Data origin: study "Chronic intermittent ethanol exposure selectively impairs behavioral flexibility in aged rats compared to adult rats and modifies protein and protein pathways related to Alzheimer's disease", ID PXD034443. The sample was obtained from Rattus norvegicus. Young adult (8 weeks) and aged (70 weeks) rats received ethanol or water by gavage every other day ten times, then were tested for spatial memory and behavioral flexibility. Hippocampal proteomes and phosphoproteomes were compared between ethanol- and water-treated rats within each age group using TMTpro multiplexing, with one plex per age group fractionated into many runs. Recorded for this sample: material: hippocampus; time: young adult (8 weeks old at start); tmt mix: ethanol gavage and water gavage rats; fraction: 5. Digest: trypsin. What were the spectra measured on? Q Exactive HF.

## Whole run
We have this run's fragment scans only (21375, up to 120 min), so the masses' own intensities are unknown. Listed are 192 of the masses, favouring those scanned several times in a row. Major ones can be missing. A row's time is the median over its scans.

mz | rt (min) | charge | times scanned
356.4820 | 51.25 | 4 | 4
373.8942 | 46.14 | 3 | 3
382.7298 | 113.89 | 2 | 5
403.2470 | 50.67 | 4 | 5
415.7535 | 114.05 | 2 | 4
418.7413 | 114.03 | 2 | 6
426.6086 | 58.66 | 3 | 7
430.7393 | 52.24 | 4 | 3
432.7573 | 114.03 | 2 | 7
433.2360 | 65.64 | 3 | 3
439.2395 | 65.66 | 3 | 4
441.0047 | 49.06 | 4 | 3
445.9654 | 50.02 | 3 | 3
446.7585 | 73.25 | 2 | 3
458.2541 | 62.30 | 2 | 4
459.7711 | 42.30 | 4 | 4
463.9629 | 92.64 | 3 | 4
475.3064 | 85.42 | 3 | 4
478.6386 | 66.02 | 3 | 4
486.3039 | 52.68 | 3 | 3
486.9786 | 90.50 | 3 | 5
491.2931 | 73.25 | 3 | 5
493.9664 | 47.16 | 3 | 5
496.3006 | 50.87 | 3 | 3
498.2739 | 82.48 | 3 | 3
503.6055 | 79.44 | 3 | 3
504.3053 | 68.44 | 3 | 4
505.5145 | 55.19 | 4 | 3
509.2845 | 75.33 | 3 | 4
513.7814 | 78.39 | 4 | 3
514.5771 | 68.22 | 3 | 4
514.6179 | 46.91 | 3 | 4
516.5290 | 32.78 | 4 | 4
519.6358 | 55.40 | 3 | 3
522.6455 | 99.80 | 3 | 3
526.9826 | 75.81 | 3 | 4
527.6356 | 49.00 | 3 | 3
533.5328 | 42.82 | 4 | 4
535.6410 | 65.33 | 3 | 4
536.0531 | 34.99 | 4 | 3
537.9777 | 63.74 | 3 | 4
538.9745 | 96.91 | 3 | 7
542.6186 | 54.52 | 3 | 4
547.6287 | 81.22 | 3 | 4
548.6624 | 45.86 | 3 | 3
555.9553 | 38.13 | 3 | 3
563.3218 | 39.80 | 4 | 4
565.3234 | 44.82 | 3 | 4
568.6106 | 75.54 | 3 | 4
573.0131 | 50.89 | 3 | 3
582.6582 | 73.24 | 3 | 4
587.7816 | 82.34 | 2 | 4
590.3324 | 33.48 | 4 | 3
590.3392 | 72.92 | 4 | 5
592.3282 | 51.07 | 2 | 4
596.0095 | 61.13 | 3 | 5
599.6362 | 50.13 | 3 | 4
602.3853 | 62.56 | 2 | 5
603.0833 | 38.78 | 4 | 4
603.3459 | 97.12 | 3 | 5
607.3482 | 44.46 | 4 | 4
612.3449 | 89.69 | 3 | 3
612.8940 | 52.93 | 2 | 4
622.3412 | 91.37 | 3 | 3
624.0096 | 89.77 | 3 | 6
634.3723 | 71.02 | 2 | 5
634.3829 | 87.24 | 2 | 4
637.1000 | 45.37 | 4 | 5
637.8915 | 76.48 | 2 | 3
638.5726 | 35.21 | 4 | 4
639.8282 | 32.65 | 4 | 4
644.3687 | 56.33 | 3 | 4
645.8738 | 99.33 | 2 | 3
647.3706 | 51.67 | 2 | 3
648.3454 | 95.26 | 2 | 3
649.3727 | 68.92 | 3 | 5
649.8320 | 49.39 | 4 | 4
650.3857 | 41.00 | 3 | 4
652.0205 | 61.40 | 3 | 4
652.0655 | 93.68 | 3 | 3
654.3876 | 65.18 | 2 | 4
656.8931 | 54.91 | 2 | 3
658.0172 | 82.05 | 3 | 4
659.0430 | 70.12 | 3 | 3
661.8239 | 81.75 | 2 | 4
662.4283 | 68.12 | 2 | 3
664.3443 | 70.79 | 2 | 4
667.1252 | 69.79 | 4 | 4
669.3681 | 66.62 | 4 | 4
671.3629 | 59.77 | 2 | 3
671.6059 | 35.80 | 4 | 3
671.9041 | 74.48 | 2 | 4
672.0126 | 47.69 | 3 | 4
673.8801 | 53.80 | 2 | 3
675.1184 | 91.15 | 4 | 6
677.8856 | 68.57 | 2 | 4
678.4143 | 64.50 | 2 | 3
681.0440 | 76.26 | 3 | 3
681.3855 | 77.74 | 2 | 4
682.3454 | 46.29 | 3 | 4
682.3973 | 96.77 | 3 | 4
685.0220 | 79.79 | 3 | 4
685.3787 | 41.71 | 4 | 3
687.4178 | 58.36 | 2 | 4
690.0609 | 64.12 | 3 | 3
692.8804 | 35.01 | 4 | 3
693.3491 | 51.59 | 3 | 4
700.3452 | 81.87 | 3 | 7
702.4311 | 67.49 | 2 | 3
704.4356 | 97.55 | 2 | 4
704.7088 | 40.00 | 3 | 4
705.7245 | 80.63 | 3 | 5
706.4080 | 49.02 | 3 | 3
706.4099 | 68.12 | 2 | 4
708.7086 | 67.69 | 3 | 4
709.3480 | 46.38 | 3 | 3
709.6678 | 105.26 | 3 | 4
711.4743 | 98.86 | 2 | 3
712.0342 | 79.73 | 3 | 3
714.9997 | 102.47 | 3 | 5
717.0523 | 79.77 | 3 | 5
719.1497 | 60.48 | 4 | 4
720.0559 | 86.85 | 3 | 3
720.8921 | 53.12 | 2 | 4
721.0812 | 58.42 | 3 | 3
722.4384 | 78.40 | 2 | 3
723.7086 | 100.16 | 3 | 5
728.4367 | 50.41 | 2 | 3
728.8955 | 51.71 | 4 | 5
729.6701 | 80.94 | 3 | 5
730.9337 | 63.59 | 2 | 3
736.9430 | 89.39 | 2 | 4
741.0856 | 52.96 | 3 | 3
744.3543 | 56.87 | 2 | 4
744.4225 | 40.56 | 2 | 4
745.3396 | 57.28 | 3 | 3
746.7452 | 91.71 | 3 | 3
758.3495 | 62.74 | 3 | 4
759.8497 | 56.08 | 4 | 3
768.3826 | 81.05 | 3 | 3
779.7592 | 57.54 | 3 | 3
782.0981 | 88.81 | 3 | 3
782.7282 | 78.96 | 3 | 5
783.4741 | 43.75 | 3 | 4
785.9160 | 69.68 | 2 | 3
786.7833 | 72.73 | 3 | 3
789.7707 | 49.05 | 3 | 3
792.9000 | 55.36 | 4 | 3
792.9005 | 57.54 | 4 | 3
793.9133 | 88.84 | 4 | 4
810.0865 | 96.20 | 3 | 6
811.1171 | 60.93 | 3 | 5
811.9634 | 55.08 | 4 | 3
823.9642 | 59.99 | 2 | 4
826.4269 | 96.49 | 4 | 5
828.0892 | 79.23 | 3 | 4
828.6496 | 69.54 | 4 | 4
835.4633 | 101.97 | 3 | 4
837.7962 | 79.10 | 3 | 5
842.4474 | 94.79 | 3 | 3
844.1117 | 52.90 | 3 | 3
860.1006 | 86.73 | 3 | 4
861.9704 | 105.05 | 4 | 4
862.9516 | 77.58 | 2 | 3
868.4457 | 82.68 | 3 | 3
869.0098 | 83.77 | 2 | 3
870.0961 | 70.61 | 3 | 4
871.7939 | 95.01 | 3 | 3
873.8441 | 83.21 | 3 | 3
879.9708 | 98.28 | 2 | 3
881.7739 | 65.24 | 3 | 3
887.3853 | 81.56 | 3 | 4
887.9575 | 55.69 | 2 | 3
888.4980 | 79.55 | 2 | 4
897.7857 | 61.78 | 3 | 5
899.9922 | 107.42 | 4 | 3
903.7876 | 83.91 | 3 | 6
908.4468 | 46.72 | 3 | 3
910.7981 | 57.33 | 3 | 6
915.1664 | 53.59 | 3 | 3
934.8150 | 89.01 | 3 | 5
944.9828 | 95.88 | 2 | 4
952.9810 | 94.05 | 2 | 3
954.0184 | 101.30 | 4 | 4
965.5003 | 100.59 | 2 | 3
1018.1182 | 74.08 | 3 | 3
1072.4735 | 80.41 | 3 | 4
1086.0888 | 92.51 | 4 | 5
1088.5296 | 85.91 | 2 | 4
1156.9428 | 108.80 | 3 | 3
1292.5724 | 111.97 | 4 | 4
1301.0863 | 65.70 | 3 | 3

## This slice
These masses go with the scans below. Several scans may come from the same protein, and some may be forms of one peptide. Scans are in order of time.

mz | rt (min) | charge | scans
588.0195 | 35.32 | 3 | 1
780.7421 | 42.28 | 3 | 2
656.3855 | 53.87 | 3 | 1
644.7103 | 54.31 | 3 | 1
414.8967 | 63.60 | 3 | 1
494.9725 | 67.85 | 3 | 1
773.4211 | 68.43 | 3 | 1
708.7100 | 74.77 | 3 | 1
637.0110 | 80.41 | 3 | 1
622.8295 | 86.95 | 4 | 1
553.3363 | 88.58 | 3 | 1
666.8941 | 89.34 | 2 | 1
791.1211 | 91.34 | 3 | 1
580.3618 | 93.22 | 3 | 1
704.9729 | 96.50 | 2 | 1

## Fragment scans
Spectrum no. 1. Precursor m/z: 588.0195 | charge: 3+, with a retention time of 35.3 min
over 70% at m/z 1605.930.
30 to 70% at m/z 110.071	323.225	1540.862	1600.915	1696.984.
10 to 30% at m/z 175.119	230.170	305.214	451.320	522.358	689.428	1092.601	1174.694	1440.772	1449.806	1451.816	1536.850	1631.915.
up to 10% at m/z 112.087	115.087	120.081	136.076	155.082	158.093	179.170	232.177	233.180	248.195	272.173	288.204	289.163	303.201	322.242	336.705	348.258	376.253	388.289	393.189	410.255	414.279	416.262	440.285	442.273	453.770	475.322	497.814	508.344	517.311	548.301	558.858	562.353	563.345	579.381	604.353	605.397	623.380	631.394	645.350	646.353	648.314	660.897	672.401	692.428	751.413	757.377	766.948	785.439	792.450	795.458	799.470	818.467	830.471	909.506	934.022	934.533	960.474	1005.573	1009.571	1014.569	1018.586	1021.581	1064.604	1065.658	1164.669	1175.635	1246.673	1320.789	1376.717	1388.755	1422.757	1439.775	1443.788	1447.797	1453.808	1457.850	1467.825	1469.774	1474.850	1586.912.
Fragment annotation: 175.119: y1, 288.204: y2, 416.262: y3, 517.311: y4, 646.353: y5, 604.353: y7(2+), 1320.789: y8, 660.897: y8(2+), 442.273: b1, 558.858: b4(2+), 623.380: b5(2+), 1474.850: b7, 158.093: y1-17, 757.377: y6-18, 414.279: a1, 110.071: immonium H, 112.087: immonium R-17, 305.214: cleaved tag
Candidate: (+304.21)-HLK(+304.21)EETQLR
Conf.: 90%
Protein: Protein RUFY3 (Rufy3, Q5FVJ0)

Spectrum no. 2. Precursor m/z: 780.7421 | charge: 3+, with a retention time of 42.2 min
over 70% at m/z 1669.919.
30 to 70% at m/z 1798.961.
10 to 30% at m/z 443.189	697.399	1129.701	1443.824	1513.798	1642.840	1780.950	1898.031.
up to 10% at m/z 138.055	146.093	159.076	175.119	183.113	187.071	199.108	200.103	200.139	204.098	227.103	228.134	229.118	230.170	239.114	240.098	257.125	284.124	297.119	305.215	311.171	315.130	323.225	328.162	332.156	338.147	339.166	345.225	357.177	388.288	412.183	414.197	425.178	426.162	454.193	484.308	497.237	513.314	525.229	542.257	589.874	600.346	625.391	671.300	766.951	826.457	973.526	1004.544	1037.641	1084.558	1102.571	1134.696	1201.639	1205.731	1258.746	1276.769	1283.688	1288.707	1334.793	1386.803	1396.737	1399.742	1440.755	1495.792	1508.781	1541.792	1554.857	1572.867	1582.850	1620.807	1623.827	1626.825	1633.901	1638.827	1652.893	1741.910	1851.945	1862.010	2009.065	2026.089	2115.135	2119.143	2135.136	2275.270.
Fragment annotation: 175.119: y1, 345.225: y3, 513.314: y5, 600.346: y6, 697.399: y7, 1129.701: y8, 1258.746: y9, 1386.803: y10, 1443.824: y11, 1572.867: y12, 1669.919: y13, 1798.961: y14, 1898.031: y15, 2026.089: y16, 187.071: b2, 315.130: b3, 443.189: b4, 542.257: b5, 671.300: b6, 1554.857: y12-18, 1652.893: y13-17, 826.457: y13-18(2+), 1780.950: y14-18, 2009.065: y16-17, 1004.544: y16-18(2+), 297.119: b3-18, 425.178: b4-18, 426.162: b4-17, 525.229: b5-17, 159.076: a2, 199.108: int. EP-28, 200.103: int. AQ, 200.139: int. QV-28, 227.103: int. EP, 228.134: int. QV, 229.118: int. VE, 257.125: int. QQ, 284.124: int. PEG, 328.162: int. AQQ, 339.166: int. QVE-18, 357.177: int. QVE, 412.183: int. PEGQ, 973.526: int. PEGQEK(+304.21), 305.215: cleaved tag
Candidate: DAQQVEPEGQEK(+304.21)PSPAAVR
Conf.: 99%
Protein: Proline-rich coiled-coil 2C (Prrc2c, A0ABK0LXS5)

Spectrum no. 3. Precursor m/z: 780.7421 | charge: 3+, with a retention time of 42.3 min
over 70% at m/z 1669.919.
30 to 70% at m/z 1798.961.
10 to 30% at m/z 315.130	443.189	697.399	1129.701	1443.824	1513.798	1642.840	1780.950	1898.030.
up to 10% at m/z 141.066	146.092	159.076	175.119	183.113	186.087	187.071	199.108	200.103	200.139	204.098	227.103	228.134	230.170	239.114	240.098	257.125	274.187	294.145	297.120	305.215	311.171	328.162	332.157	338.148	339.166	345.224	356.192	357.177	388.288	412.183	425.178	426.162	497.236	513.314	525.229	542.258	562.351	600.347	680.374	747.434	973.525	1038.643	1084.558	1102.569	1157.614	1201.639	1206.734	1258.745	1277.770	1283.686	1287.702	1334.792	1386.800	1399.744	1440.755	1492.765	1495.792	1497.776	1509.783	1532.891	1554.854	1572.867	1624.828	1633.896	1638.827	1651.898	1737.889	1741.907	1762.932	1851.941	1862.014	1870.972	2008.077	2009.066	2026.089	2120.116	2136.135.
Same precursor as scan 2 and at about the same time. Shared peaks include that scan's y9, y10, y11, y12, y13, y14, y15 and y16.
Fragment annotation: 175.119: y1, 274.187: y2, 345.224: y3, 513.314: y5, 600.347: y6, 697.399: y7, 1129.701: y8, 1258.745: y9, 1386.800: y10, 1443.824: y11, 1572.867: y12, 1669.919: y13, 1798.961: y14, 1898.030: y15, 2026.089: y16, 187.071: b2, 315.130: b3, 443.189: b4, 542.258: b5, 680.374: y7-17, 1554.854: y12-18, 1651.898: y13-18, 1780.950: y14-18, 2008.077: y16-18, 2009.066: y16-17, 2136.135: y17-18, 297.120: b3-18, 425.178: b4-18, 426.162: b4-17, 525.229: b5-17, 159.076: a2, 186.087: int. GQ, 199.108: int. EP-28, 200.103: int. AQ, 200.139: int. QV-28, 227.103: int. EP, 228.134: int. QV, 257.125: int. QQ, 328.162: int. AQQ, 339.166: int. QVE-18, 356.192: int. QQV, 357.177: int. QVE, 412.183: int. PEGQ, 562.351: int. EK(+304.21), 747.434: int. GQEK(+304.21), 973.525: int. PEGQEK(+304.21), 305.215: cleaved tag
Candidate: DAQQVEPEGQEK(+304.21)PSPAAVR
Conf.: 99%
Protein: Proline-rich coiled-coil 2C (Prrc2c, A0ABK0LXS5)

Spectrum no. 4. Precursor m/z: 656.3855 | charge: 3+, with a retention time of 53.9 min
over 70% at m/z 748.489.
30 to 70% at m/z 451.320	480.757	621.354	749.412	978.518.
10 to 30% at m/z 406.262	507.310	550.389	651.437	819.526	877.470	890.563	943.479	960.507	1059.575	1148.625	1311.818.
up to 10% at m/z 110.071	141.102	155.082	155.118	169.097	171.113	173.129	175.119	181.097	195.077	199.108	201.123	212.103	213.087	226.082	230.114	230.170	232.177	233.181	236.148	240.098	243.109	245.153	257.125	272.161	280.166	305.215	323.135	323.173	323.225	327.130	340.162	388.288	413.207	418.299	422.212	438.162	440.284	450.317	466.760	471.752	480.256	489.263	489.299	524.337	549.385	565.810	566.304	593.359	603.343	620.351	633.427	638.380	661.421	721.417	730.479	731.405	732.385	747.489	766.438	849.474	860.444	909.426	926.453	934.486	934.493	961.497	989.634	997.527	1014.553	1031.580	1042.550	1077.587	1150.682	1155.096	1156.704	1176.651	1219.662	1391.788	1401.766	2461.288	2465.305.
Fragment annotation: 451.320: y1, 550.389: y2, 651.437: y3, 748.489: y4, 819.526: y5, 890.563: y6, 989.634: y7, 406.262: b1, 507.310: b2, 621.354: b3, 749.412: b4, 877.470: b5, 978.518: b6, 1077.587: b7, 1148.625: b8, 1219.662: b9, 633.427: y3-18, 730.479: y4-18, 489.299: b2-18, 603.343: b3-18, 731.405: b4-18, 732.385: b4-17, 860.444: b5-17, 960.507: b6-18, 961.497: b6-17, 1059.575: b7-18, 593.359: a3, 721.417: a4, 849.474: a5, 141.102: int. AP-28, 169.097: int. AP, 171.113: int. VA, 173.129: int. TV-28, 181.097: int. PT-18, 199.108: int. PT, 201.123: int. TV, 212.103: int. QT-18, 230.114: int. QT, 243.109: int. NQ, 257.125: int. QQ, 272.161: int. TVA, 305.215: cleaved tag
Candidate: (+304.21)-TTNQQTVAAPTVK(+304.21)
Conf.: 99%
Protein: Proline-rich coiled-coil 2C (Prrc2c, A0ABK0LXS5)

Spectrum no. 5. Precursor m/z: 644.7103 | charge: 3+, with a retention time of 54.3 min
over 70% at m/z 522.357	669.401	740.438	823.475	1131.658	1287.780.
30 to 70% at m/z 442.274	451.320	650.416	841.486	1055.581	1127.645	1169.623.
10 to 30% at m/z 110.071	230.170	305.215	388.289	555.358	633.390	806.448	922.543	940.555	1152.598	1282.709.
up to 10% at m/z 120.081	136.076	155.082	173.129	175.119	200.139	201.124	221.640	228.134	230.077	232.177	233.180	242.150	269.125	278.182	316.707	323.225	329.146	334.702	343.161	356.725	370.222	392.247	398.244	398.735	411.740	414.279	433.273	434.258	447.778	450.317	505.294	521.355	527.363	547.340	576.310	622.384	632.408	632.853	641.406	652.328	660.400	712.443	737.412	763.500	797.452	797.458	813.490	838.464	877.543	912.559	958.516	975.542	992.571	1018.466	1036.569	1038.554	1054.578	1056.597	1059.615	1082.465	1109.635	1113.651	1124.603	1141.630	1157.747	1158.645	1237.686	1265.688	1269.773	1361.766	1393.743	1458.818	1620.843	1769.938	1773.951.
Fragment annotation: 451.320: y1, 522.357: y2, 650.416: y3, 763.500: y4, 877.543: y5, 992.571: y6, 442.274: b1, 221.640: b1(2+), 555.358: b2, 278.182: b2(2+), 669.401: b3, 740.438: b4, 841.486: b5, 940.555: b6, 1055.581: b7, 1169.623: b8, 1282.709: b9, 632.408: y3-18, 633.390: y3-17, 975.542: y6-17, 737.412: y11-17(2+), 823.475: b5-18, 922.543: b6-18, 1038.554: b7-17, 1152.598: b8-17, 576.310: b8-18(2+), 1265.688: b9-17, 632.853: b9-18(2+), 1393.743: b10-17, 414.279: a1, 527.363: a2, 641.406: a3, 712.443: a4, 813.490: a5, 912.559: a6, 1141.630: a8, 173.129: int. TV-28, 200.139: int. LN-28, 201.124: int. TV, 228.134: int. LN, 230.077: int. N(+0.98)N, 242.150: int. LQ, 329.146: int. VN(+0.98)N, 343.161: int. N(+0.98)NL, 110.071: immonium H, 305.215: cleaved tag
Candidate: (+304.21)-HLNATVN(+0.98)NLQAK(+304.21)
Conf.: 99%
Protein: Protein RUFY3 (Rufy3, Q5FVJ0)

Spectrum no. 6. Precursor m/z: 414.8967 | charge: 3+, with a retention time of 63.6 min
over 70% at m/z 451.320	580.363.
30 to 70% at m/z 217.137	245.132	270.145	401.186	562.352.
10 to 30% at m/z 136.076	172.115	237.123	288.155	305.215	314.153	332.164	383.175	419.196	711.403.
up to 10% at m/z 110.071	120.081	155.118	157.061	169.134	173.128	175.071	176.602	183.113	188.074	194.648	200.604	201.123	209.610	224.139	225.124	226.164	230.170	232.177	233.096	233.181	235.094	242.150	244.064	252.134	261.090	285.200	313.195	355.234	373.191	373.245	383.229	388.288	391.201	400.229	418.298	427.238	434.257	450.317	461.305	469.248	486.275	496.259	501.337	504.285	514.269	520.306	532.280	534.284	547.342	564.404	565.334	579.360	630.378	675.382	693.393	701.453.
Fragment annotation: 451.320: y1, 226.164: y1(2+), 580.363: y2, 711.403: y3, 245.132: b2, 332.164: b3, 419.196: b4, 532.280: b5, 562.352: y2-18, 693.393: y3-18, 314.153: b3-18, 401.186: b4-18, 514.269: b5-18, 217.137: a2, 391.201: a4, 504.285: a5, 157.061: int. SS-18, 173.128: int. LS-28, 175.071: int. SS, 183.113: int. LS-18, 201.123: int. LS, 233.096: int. ME-28, 261.090: int. ME, 270.145: int. LSS-18, 288.155: int. LSS, 305.215: cleaved tag
Candidate: MLSSIMEK(+304.21)
Conf.: 99%
Protein: Adenylate kinase isoenzyme 1 (Ak1, P39069)

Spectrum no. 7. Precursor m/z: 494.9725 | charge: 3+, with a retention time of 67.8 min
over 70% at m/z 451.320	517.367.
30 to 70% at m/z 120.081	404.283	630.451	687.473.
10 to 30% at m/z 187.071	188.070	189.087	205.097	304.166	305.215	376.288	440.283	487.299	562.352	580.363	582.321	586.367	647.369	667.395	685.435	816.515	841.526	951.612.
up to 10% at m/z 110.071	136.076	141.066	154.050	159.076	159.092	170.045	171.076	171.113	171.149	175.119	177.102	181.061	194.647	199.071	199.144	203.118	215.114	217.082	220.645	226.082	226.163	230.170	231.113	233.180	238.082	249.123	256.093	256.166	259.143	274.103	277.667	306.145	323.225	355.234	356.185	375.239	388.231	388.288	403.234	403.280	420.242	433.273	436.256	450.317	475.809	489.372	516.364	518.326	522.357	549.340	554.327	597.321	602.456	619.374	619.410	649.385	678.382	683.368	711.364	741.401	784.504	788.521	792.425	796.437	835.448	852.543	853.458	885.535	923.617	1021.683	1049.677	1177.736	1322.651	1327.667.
Fragment annotation: 451.320: y1, 226.163: y1(2+), 580.363: y2, 667.395: y3, 796.437: y4, 853.458: y5, 404.283: b1, 517.367: b2, 630.451: b3, 687.473: b4, 816.515: b5, 562.352: y2-18, 649.385: y3-18, 835.448: y5-18, 885.535: b6-18, 376.288: a1, 489.372: a2, 602.456: a3, 788.521: a5, 159.076: int. GE-28, 171.113: int. IG, 187.071: int. GE, 189.087: int. ES-28, 199.071: int. ES-18, 217.082: int. ES, 256.093: int. GES-18, 274.103: int. GES, 305.215: cleaved tag
Candidate: (+304.21)-VLIGESEK(+304.21)
Conf.: 99%
Protein: Double-stranded RNA-specific adenosine deaminase (Adar, P55266)

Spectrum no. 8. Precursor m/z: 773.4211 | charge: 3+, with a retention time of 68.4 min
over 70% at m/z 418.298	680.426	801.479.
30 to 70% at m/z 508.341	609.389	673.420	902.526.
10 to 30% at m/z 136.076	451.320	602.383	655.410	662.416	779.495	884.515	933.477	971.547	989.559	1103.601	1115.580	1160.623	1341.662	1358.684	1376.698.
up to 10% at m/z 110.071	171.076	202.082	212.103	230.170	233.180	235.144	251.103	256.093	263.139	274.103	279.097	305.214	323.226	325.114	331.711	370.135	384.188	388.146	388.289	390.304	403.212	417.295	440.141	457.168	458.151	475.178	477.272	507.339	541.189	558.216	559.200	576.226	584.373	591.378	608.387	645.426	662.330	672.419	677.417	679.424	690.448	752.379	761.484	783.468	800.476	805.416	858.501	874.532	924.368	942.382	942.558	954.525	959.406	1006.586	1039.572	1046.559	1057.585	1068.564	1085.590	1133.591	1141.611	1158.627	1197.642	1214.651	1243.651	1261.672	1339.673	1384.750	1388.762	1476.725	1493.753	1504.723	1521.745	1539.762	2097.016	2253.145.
Fragment annotation: 451.320: y1, 508.341: y2, 609.389: y3, 680.426: y4, 779.495: y5, 942.558: y6, 1057.585: y7, 1158.627: y8, 418.298: b1, 602.383: b3, 673.420: b4, 801.479: b5, 902.526: b6, 989.559: b7, 1103.601: b8, 1160.623: b9, 1261.672: b10, 1376.698: b11, 1539.762: b12, 591.378: y3-18, 662.416: y4-18, 331.711: y4-18(2+), 761.484: y5-18, 1039.572: y7-18, 1141.611: y8-17, 1197.642: y9-18, 584.373: b3-18, 655.410: b4-18, 783.468: b5-18, 884.515: b6-18, 971.547: b7-18, 1085.590: b8-18, 1243.651: b10-18, 1358.684: b11-18, 1521.745: b12-18, 390.304: a1, 645.426: a4, 874.532: a6, 202.082: int. SN, 235.144: int. YV-28, 251.103: int. DY-28, 256.093: int. GTD-18, 263.139: int. YV, 274.103: int. GTD, 279.097: int. DY, 384.188: int. PSAQ, 388.146: int. NGTD, 136.076: immonium Y, 305.214: cleaved tag
Candidate: (+304.21)-LPSAQTSNGTDYVATGK(+304.21)
Conf.: 99%
Protein: Proline-rich coiled-coil 2C (Prrc2c, A0ABK0LXS5)

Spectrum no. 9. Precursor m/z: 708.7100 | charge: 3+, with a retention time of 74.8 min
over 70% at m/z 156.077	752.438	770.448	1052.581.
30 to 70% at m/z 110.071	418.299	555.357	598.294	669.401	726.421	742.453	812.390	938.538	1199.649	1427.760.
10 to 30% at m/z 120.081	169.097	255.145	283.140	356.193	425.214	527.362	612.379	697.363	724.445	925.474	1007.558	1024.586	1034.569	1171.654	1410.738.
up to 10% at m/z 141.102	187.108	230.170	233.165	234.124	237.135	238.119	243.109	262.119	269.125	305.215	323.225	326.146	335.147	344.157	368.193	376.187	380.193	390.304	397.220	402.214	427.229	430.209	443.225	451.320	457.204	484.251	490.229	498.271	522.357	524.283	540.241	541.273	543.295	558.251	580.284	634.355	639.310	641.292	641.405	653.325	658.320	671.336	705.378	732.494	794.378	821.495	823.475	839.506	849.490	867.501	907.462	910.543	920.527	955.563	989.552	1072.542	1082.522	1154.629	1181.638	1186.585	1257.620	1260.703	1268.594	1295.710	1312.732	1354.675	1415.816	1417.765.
Fragment annotation: 156.077: y1, 255.145: y2, 356.193: y3, 427.229: y4, 484.251: y5, 541.273: y6, 598.294: y7, 697.363: y8, 812.390: y9, 925.474: y10, 1072.542: y11, 1186.585: y12, 1257.620: y13, 1354.675: y14, 418.299: b1, 555.357: b2, 612.379: b3, 669.401: b4, 770.448: b5, 867.501: b6, 938.538: b7, 1052.581: b8, 1199.649: b9, 1312.732: b10, 1427.760: b11, 237.135: y2-18, 580.284: y7-18, 794.378: y9-18, 907.462: y10-18, 752.438: b5-18, 849.490: b6-18, 920.527: b7-18, 1034.569: b8-18, 1181.638: b9-18, 1295.710: b10-17, 1410.738: b11-17, 705.378: b11-18(2+), 390.304: a1, 527.362: a2, 641.405: a4, 742.453: a5, 839.506: a6, 910.543: a7, 1024.586: a8, 1171.654: a9, 141.102: int. PA-28, 169.097: int. PA, 234.124: int. NF-28, 243.109: int. GGGA, 262.119: int. NF, 283.140: int. PAN, 376.187: int. FLD, 430.209: int. PANF, 490.229: int. NFLD, 543.295: int. PANFL, 658.320: int. PANFLD, 110.071: immonium H, 120.081: immonium F, 305.215: cleaved tag
Candidate: (+304.21)-LHGGTPANFLDVGGGATVH
Conf.: 99%
Protein: Succinate--CoA ligase [ADP-forming] subunit beta, mitochondrial (Sucla2, F1LM47)

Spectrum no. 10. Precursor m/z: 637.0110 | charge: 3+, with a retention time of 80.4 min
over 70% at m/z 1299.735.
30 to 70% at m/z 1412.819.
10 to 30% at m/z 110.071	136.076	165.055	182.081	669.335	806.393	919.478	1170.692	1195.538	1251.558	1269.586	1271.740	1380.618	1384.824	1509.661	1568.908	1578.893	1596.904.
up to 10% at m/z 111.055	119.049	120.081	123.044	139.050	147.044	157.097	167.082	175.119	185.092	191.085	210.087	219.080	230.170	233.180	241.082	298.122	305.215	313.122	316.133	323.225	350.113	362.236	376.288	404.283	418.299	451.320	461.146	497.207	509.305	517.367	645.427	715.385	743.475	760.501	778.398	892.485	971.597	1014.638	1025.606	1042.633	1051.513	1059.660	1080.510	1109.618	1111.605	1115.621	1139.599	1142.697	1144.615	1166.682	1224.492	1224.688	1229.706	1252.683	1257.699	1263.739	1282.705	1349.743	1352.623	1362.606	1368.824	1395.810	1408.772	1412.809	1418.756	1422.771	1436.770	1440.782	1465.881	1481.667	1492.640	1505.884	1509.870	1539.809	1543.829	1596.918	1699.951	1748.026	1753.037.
Fragment annotation: 182.081: y1, 313.122: y2, 497.207: y4, 404.283: b1, 517.367: b2, 760.501: b4, 971.597: b6, 1042.633: b7, 1170.692: b8, 1299.735: b9, 1412.819: b10, 1509.870: b11, 1596.904: b12, 743.475: b4-17, 1025.606: b7-17, 1282.705: b9-17, 1578.893: b12-18, 376.288: a1, 1014.638: a7, 1142.697: a8, 1271.740: a9, 1384.824: a10, 1568.908: a12, 298.122: int. PSM-18, 316.133: int. PSM, 136.076: immonium Y, 305.215: cleaved tag
Candidate: (+304.21)-VLSRPNAQELPSMY
Conf.: 99%
Protein: Prohibitin-2 (Phb2, Q5XIH7)

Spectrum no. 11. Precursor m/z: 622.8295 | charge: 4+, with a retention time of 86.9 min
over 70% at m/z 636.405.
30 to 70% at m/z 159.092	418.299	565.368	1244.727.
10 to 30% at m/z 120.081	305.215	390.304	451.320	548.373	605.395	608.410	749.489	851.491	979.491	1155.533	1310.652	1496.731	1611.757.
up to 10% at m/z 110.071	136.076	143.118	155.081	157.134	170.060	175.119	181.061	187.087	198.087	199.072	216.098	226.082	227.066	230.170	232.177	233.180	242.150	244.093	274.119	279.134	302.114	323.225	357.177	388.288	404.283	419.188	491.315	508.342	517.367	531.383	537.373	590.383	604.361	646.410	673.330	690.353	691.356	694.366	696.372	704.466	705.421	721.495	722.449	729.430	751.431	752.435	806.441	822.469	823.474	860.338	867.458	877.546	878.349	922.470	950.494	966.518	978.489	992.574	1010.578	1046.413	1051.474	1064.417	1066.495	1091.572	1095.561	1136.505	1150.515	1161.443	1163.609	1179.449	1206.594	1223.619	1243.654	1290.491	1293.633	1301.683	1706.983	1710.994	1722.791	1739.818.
Fragment annotation: 451.320: y1, 722.449: y3, 851.491: y4, 966.518: y5, 1095.561: y6, 1223.619: y7, 1310.652: y8, 1496.731: y9, 1611.757: y10, 1739.818: y11, 418.299: b1, 565.368: b2, 636.405: b3, 749.489: b4, 877.546: b5, 992.574: b6, 705.421: y3-17, 1206.594: y7-17, 1293.633: y8-17, 1722.791: y11-17, 390.304: a1, 537.373: a2, 608.410: a3, 721.495: a4, 198.087: int. SQ-18, 216.098: int. SQ, 242.150: int. LQ, 244.093: int. QD, 274.119: int. WS, 302.114: int. DW, 357.177: int. LQD, 120.081: immonium F, 159.092: immonium W, 305.215: cleaved tag
Candidate: (+304.21)-IFALQDWSQEDERDK(+304.21)
Conf.: 99%
Protein: Succinate--CoA ligase [ADP-forming] subunit beta, mitochondrial (Sucla2, F1LM47)

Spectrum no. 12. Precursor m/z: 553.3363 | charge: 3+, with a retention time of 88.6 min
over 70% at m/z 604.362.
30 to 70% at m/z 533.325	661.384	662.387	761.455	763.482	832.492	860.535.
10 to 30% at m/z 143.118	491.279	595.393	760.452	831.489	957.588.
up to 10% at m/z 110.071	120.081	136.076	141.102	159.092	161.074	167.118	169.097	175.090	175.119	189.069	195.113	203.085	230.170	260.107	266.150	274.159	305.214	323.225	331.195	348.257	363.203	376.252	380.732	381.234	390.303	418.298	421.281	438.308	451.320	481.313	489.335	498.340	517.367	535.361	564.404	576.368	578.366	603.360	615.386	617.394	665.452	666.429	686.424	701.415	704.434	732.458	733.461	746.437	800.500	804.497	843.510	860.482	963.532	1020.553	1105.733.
Fragment annotation: 175.119: y1, 498.340: y4, 595.393: y5, 666.429: y6, 763.482: y7, 860.535: y8, 957.588: y9, 418.298: b1, 533.325: b2, 604.362: b3, 701.415: b4, 481.313: y4-17, 578.366: y5-17, 843.510: y8-17, 390.303: a1, 576.368: a3, 141.102: int. AP-28, 167.118: int. PP-28, 169.097: int. AP, 195.113: int. PP, 266.150: int. APP, 363.203: int. APPP, 421.281: int. PPLL, 305.214: cleaved tag
Candidate: (+304.21)-LDAPPPPAPPLLR
Conf.: 99%
Protein: Sortilin (Sort1, O54861)

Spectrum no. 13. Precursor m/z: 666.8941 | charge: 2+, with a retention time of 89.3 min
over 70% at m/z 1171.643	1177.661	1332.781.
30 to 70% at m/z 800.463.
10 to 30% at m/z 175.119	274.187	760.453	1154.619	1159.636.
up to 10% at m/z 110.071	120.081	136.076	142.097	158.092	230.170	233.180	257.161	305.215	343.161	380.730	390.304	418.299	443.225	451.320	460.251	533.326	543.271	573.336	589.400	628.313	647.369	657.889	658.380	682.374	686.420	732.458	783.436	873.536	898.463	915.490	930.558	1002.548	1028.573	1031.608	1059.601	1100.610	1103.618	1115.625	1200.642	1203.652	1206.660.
Fragment annotation: 175.119: y1, 274.187: y2, 460.251: y4, 573.336: y5, 686.420: y6, 800.463: y7, 915.490: y8, 418.299: b1, 533.326: b2, 647.369: b3, 760.453: b4, 873.536: b5, 930.558: b6, 1059.601: b7, 158.092: y1-17, 257.161: y2-17, 443.225: y4-17, 783.436: y7-17, 898.463: y8-17, 390.304: a1, 732.458: a4, 1031.608: a7, 657.889: p-18(2+), 658.380: p-17(2+), 1332.781: p, 343.161: int. DNL, 305.215: cleaved tag
Candidate: (+304.21)-LDNLLGEVR
Conf.: 99%
Protein: Microtubule-actin cross-linking factor 1 (Macf1, D3ZHV2)

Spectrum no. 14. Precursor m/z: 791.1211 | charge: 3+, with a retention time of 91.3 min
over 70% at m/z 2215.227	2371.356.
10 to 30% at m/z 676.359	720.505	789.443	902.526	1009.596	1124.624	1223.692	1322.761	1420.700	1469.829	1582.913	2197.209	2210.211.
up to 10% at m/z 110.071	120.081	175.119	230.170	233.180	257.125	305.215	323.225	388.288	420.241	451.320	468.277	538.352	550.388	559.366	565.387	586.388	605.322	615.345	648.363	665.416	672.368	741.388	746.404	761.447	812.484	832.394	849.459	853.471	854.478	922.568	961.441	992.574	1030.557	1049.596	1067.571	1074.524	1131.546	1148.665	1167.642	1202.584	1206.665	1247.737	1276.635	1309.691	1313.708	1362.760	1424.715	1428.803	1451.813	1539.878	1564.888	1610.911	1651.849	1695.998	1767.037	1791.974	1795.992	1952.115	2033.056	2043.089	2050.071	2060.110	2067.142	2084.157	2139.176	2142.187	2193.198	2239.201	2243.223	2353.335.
Fragment annotation: 175.119: y1, 720.505: y3, 922.568: y5, 1009.596: y6, 1124.624: y7, 1223.692: y8, 1322.761: y9, 1469.829: y10, 1582.913: y11, 1695.998: y12, 1767.037: y13, 1952.115: y15, 420.241: b1, 605.322: b3, 676.359: b4, 789.443: b5, 902.526: b6, 1049.596: b7, 1148.665: b8, 1247.737: b9, 1362.760: b10, 1651.849: b13, 2084.157: b14, 992.574: y6-17, 1206.665: y8-17, 1451.813: y10-18, 2067.142: b14-17, 648.363: a4, 761.447: a5, 2371.356: p, 257.125: int. GQA, 120.081: immonium F, 305.215: cleaved tag
Candidate: (+304.21)-DGQAIIFVVDSSDK(+304.21)LR
Conf.: 99%
Protein: ADP-ribosylation factor-like protein 6 (Arl6, A0ABK0LT77)

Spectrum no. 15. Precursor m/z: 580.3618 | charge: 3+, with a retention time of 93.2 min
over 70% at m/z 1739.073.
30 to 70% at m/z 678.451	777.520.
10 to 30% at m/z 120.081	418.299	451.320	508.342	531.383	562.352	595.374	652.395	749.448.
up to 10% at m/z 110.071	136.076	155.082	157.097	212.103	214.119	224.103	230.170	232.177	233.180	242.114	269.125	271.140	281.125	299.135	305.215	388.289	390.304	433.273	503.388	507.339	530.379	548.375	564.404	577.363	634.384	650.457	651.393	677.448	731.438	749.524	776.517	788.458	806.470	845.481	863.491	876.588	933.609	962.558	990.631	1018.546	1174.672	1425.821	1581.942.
Fragment annotation: 451.320: y1, 508.342: y2, 595.374: y3, 652.395: y4, 749.448: y5, 806.470: y6, 863.491: y7, 962.558: y8, 418.299: b1, 531.383: b2, 678.451: b3, 777.520: b4, 876.588: b5, 933.609: b6, 990.631: b7, 577.363: y3-18, 634.384: y4-18, 731.438: y5-18, 788.458: y6-18, 845.481: y7-18, 390.304: a1, 503.388: a2, 650.457: a3, 749.524: a4, 1739.073: p, 155.082: int. GP, 157.097: int. VG, 212.103: int. GGP, 214.119: int. VGG, 224.103: int. PGS-18, 242.114: int. PGS, 269.125: int. GGPG, 299.135: int. GPGS, 120.081: immonium F, 305.215: cleaved tag
Candidate: (+304.21)-IIFVVGGPGSGK(+304.21)
Conf.: 99%
Protein: Adenylate kinase isoenzyme 1 (Ak1, P39069)

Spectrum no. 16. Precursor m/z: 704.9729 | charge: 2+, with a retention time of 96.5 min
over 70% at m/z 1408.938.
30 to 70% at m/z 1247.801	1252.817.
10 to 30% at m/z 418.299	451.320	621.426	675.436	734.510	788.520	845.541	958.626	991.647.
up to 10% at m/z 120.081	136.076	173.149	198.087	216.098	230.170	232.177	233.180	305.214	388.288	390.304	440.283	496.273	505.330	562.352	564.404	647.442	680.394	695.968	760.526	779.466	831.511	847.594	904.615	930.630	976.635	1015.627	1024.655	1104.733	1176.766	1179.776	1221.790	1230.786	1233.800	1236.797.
Fragment annotation: 451.320: y1, 564.404: y2, 621.426: y3, 734.510: y4, 847.594: y5, 904.615: y6, 991.647: y7, 418.299: b1, 505.330: b2, 562.352: b3, 675.436: b4, 788.520: b5, 845.541: b6, 958.626: b7, 390.304: a1, 647.442: a4, 760.526: a5, 930.630: a7, 695.968: p-18(2+), 1408.938: p, 305.214: cleaved tag
Candidate: (+304.21)-LSGLLGLK(+304.21)
Conf.: 99%
Protein: ADP-ribosylation factor-like protein 6 (Arl6, A0ABK0LT77)

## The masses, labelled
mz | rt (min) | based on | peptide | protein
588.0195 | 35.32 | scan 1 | (+304.21)-HLK(+304.21)EETQLR | Rufy3
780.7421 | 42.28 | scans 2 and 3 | DAQQVEPEGQEK(+304.21)PSPAAVR | Prrc2c
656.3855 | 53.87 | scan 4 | (+304.21)-TTNQQTVAAPTVK(+304.21) | Prrc2c
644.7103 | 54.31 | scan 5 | (+304.21)-HLNATVN(+0.98)NLQAK(+304.21) | Rufy3
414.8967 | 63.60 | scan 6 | MLSSIMEK(+304.21) | Ak1
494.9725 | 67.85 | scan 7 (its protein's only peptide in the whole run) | (+304.21)-VLIGESEK(+304.21) | Adar (rests on one peptide)
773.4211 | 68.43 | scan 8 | (+304.21)-LPSAQTSNGTDYVATGK(+304.21) | Prrc2c
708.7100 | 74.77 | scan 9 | (+304.21)-LHGGTPANFLDVGGGATVH | Sucla2
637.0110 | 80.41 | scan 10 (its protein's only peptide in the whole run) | (+304.21)-VLSRPNAQELPSMY | Phb2 (rests on one peptide)
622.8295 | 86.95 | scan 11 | (+304.21)-IFALQDWSQEDERDK(+304.21) | Sucla2
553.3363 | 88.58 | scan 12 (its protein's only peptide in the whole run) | (+304.21)-LDAPPPPAPPLLR | Sort1 (rests on one peptide)
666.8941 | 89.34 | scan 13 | (+304.21)-LDNLLGEVR | Macf1
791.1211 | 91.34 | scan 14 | (+304.21)-DGQAIIFVVDSSDK(+304.21)LR | Arl6
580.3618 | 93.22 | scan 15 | (+304.21)-IIFVVGGPGSGK(+304.21) | Ak1
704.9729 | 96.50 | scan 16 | (+304.21)-LSGLLGLK(+304.21) | Arl6

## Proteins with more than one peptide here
- Scans 1 and 5: 2 peptides of Protein RUFY3 (Rufy3, Q5FVJ0). These scans cover residues 273-284 and 348-356 of its 469 residues.
- Scans 2, 3, 4 and 8: 3 peptides of Proline-rich coiled-coil 2C (Prrc2c, A0ABK0LXS5). These scans cover residues 1108-1120, 1924-1940 and 2094-2112 of its 2864 residues.
- Scans 6 and 15: 2 peptides of Adenylate kinase isoenzyme 1 (Ak1, P39069). These scans cover residues 10-21 and 56-63 of its 194 residues.
- Scans 9 and 11: 2 peptides of Succinate--CoA ligase [ADP-forming] subunit beta, mitochondrial (Sucla2, F1LM47). These scans cover residues 273-287 and 322-340 of its 448 residues.
- Scans 14 and 16: 2 peptides of ADP-ribosylation factor-like protein 6 (Arl6, A0ABK0LT77). These scans cover residues 7-14 and 115-130 of its 215 residues.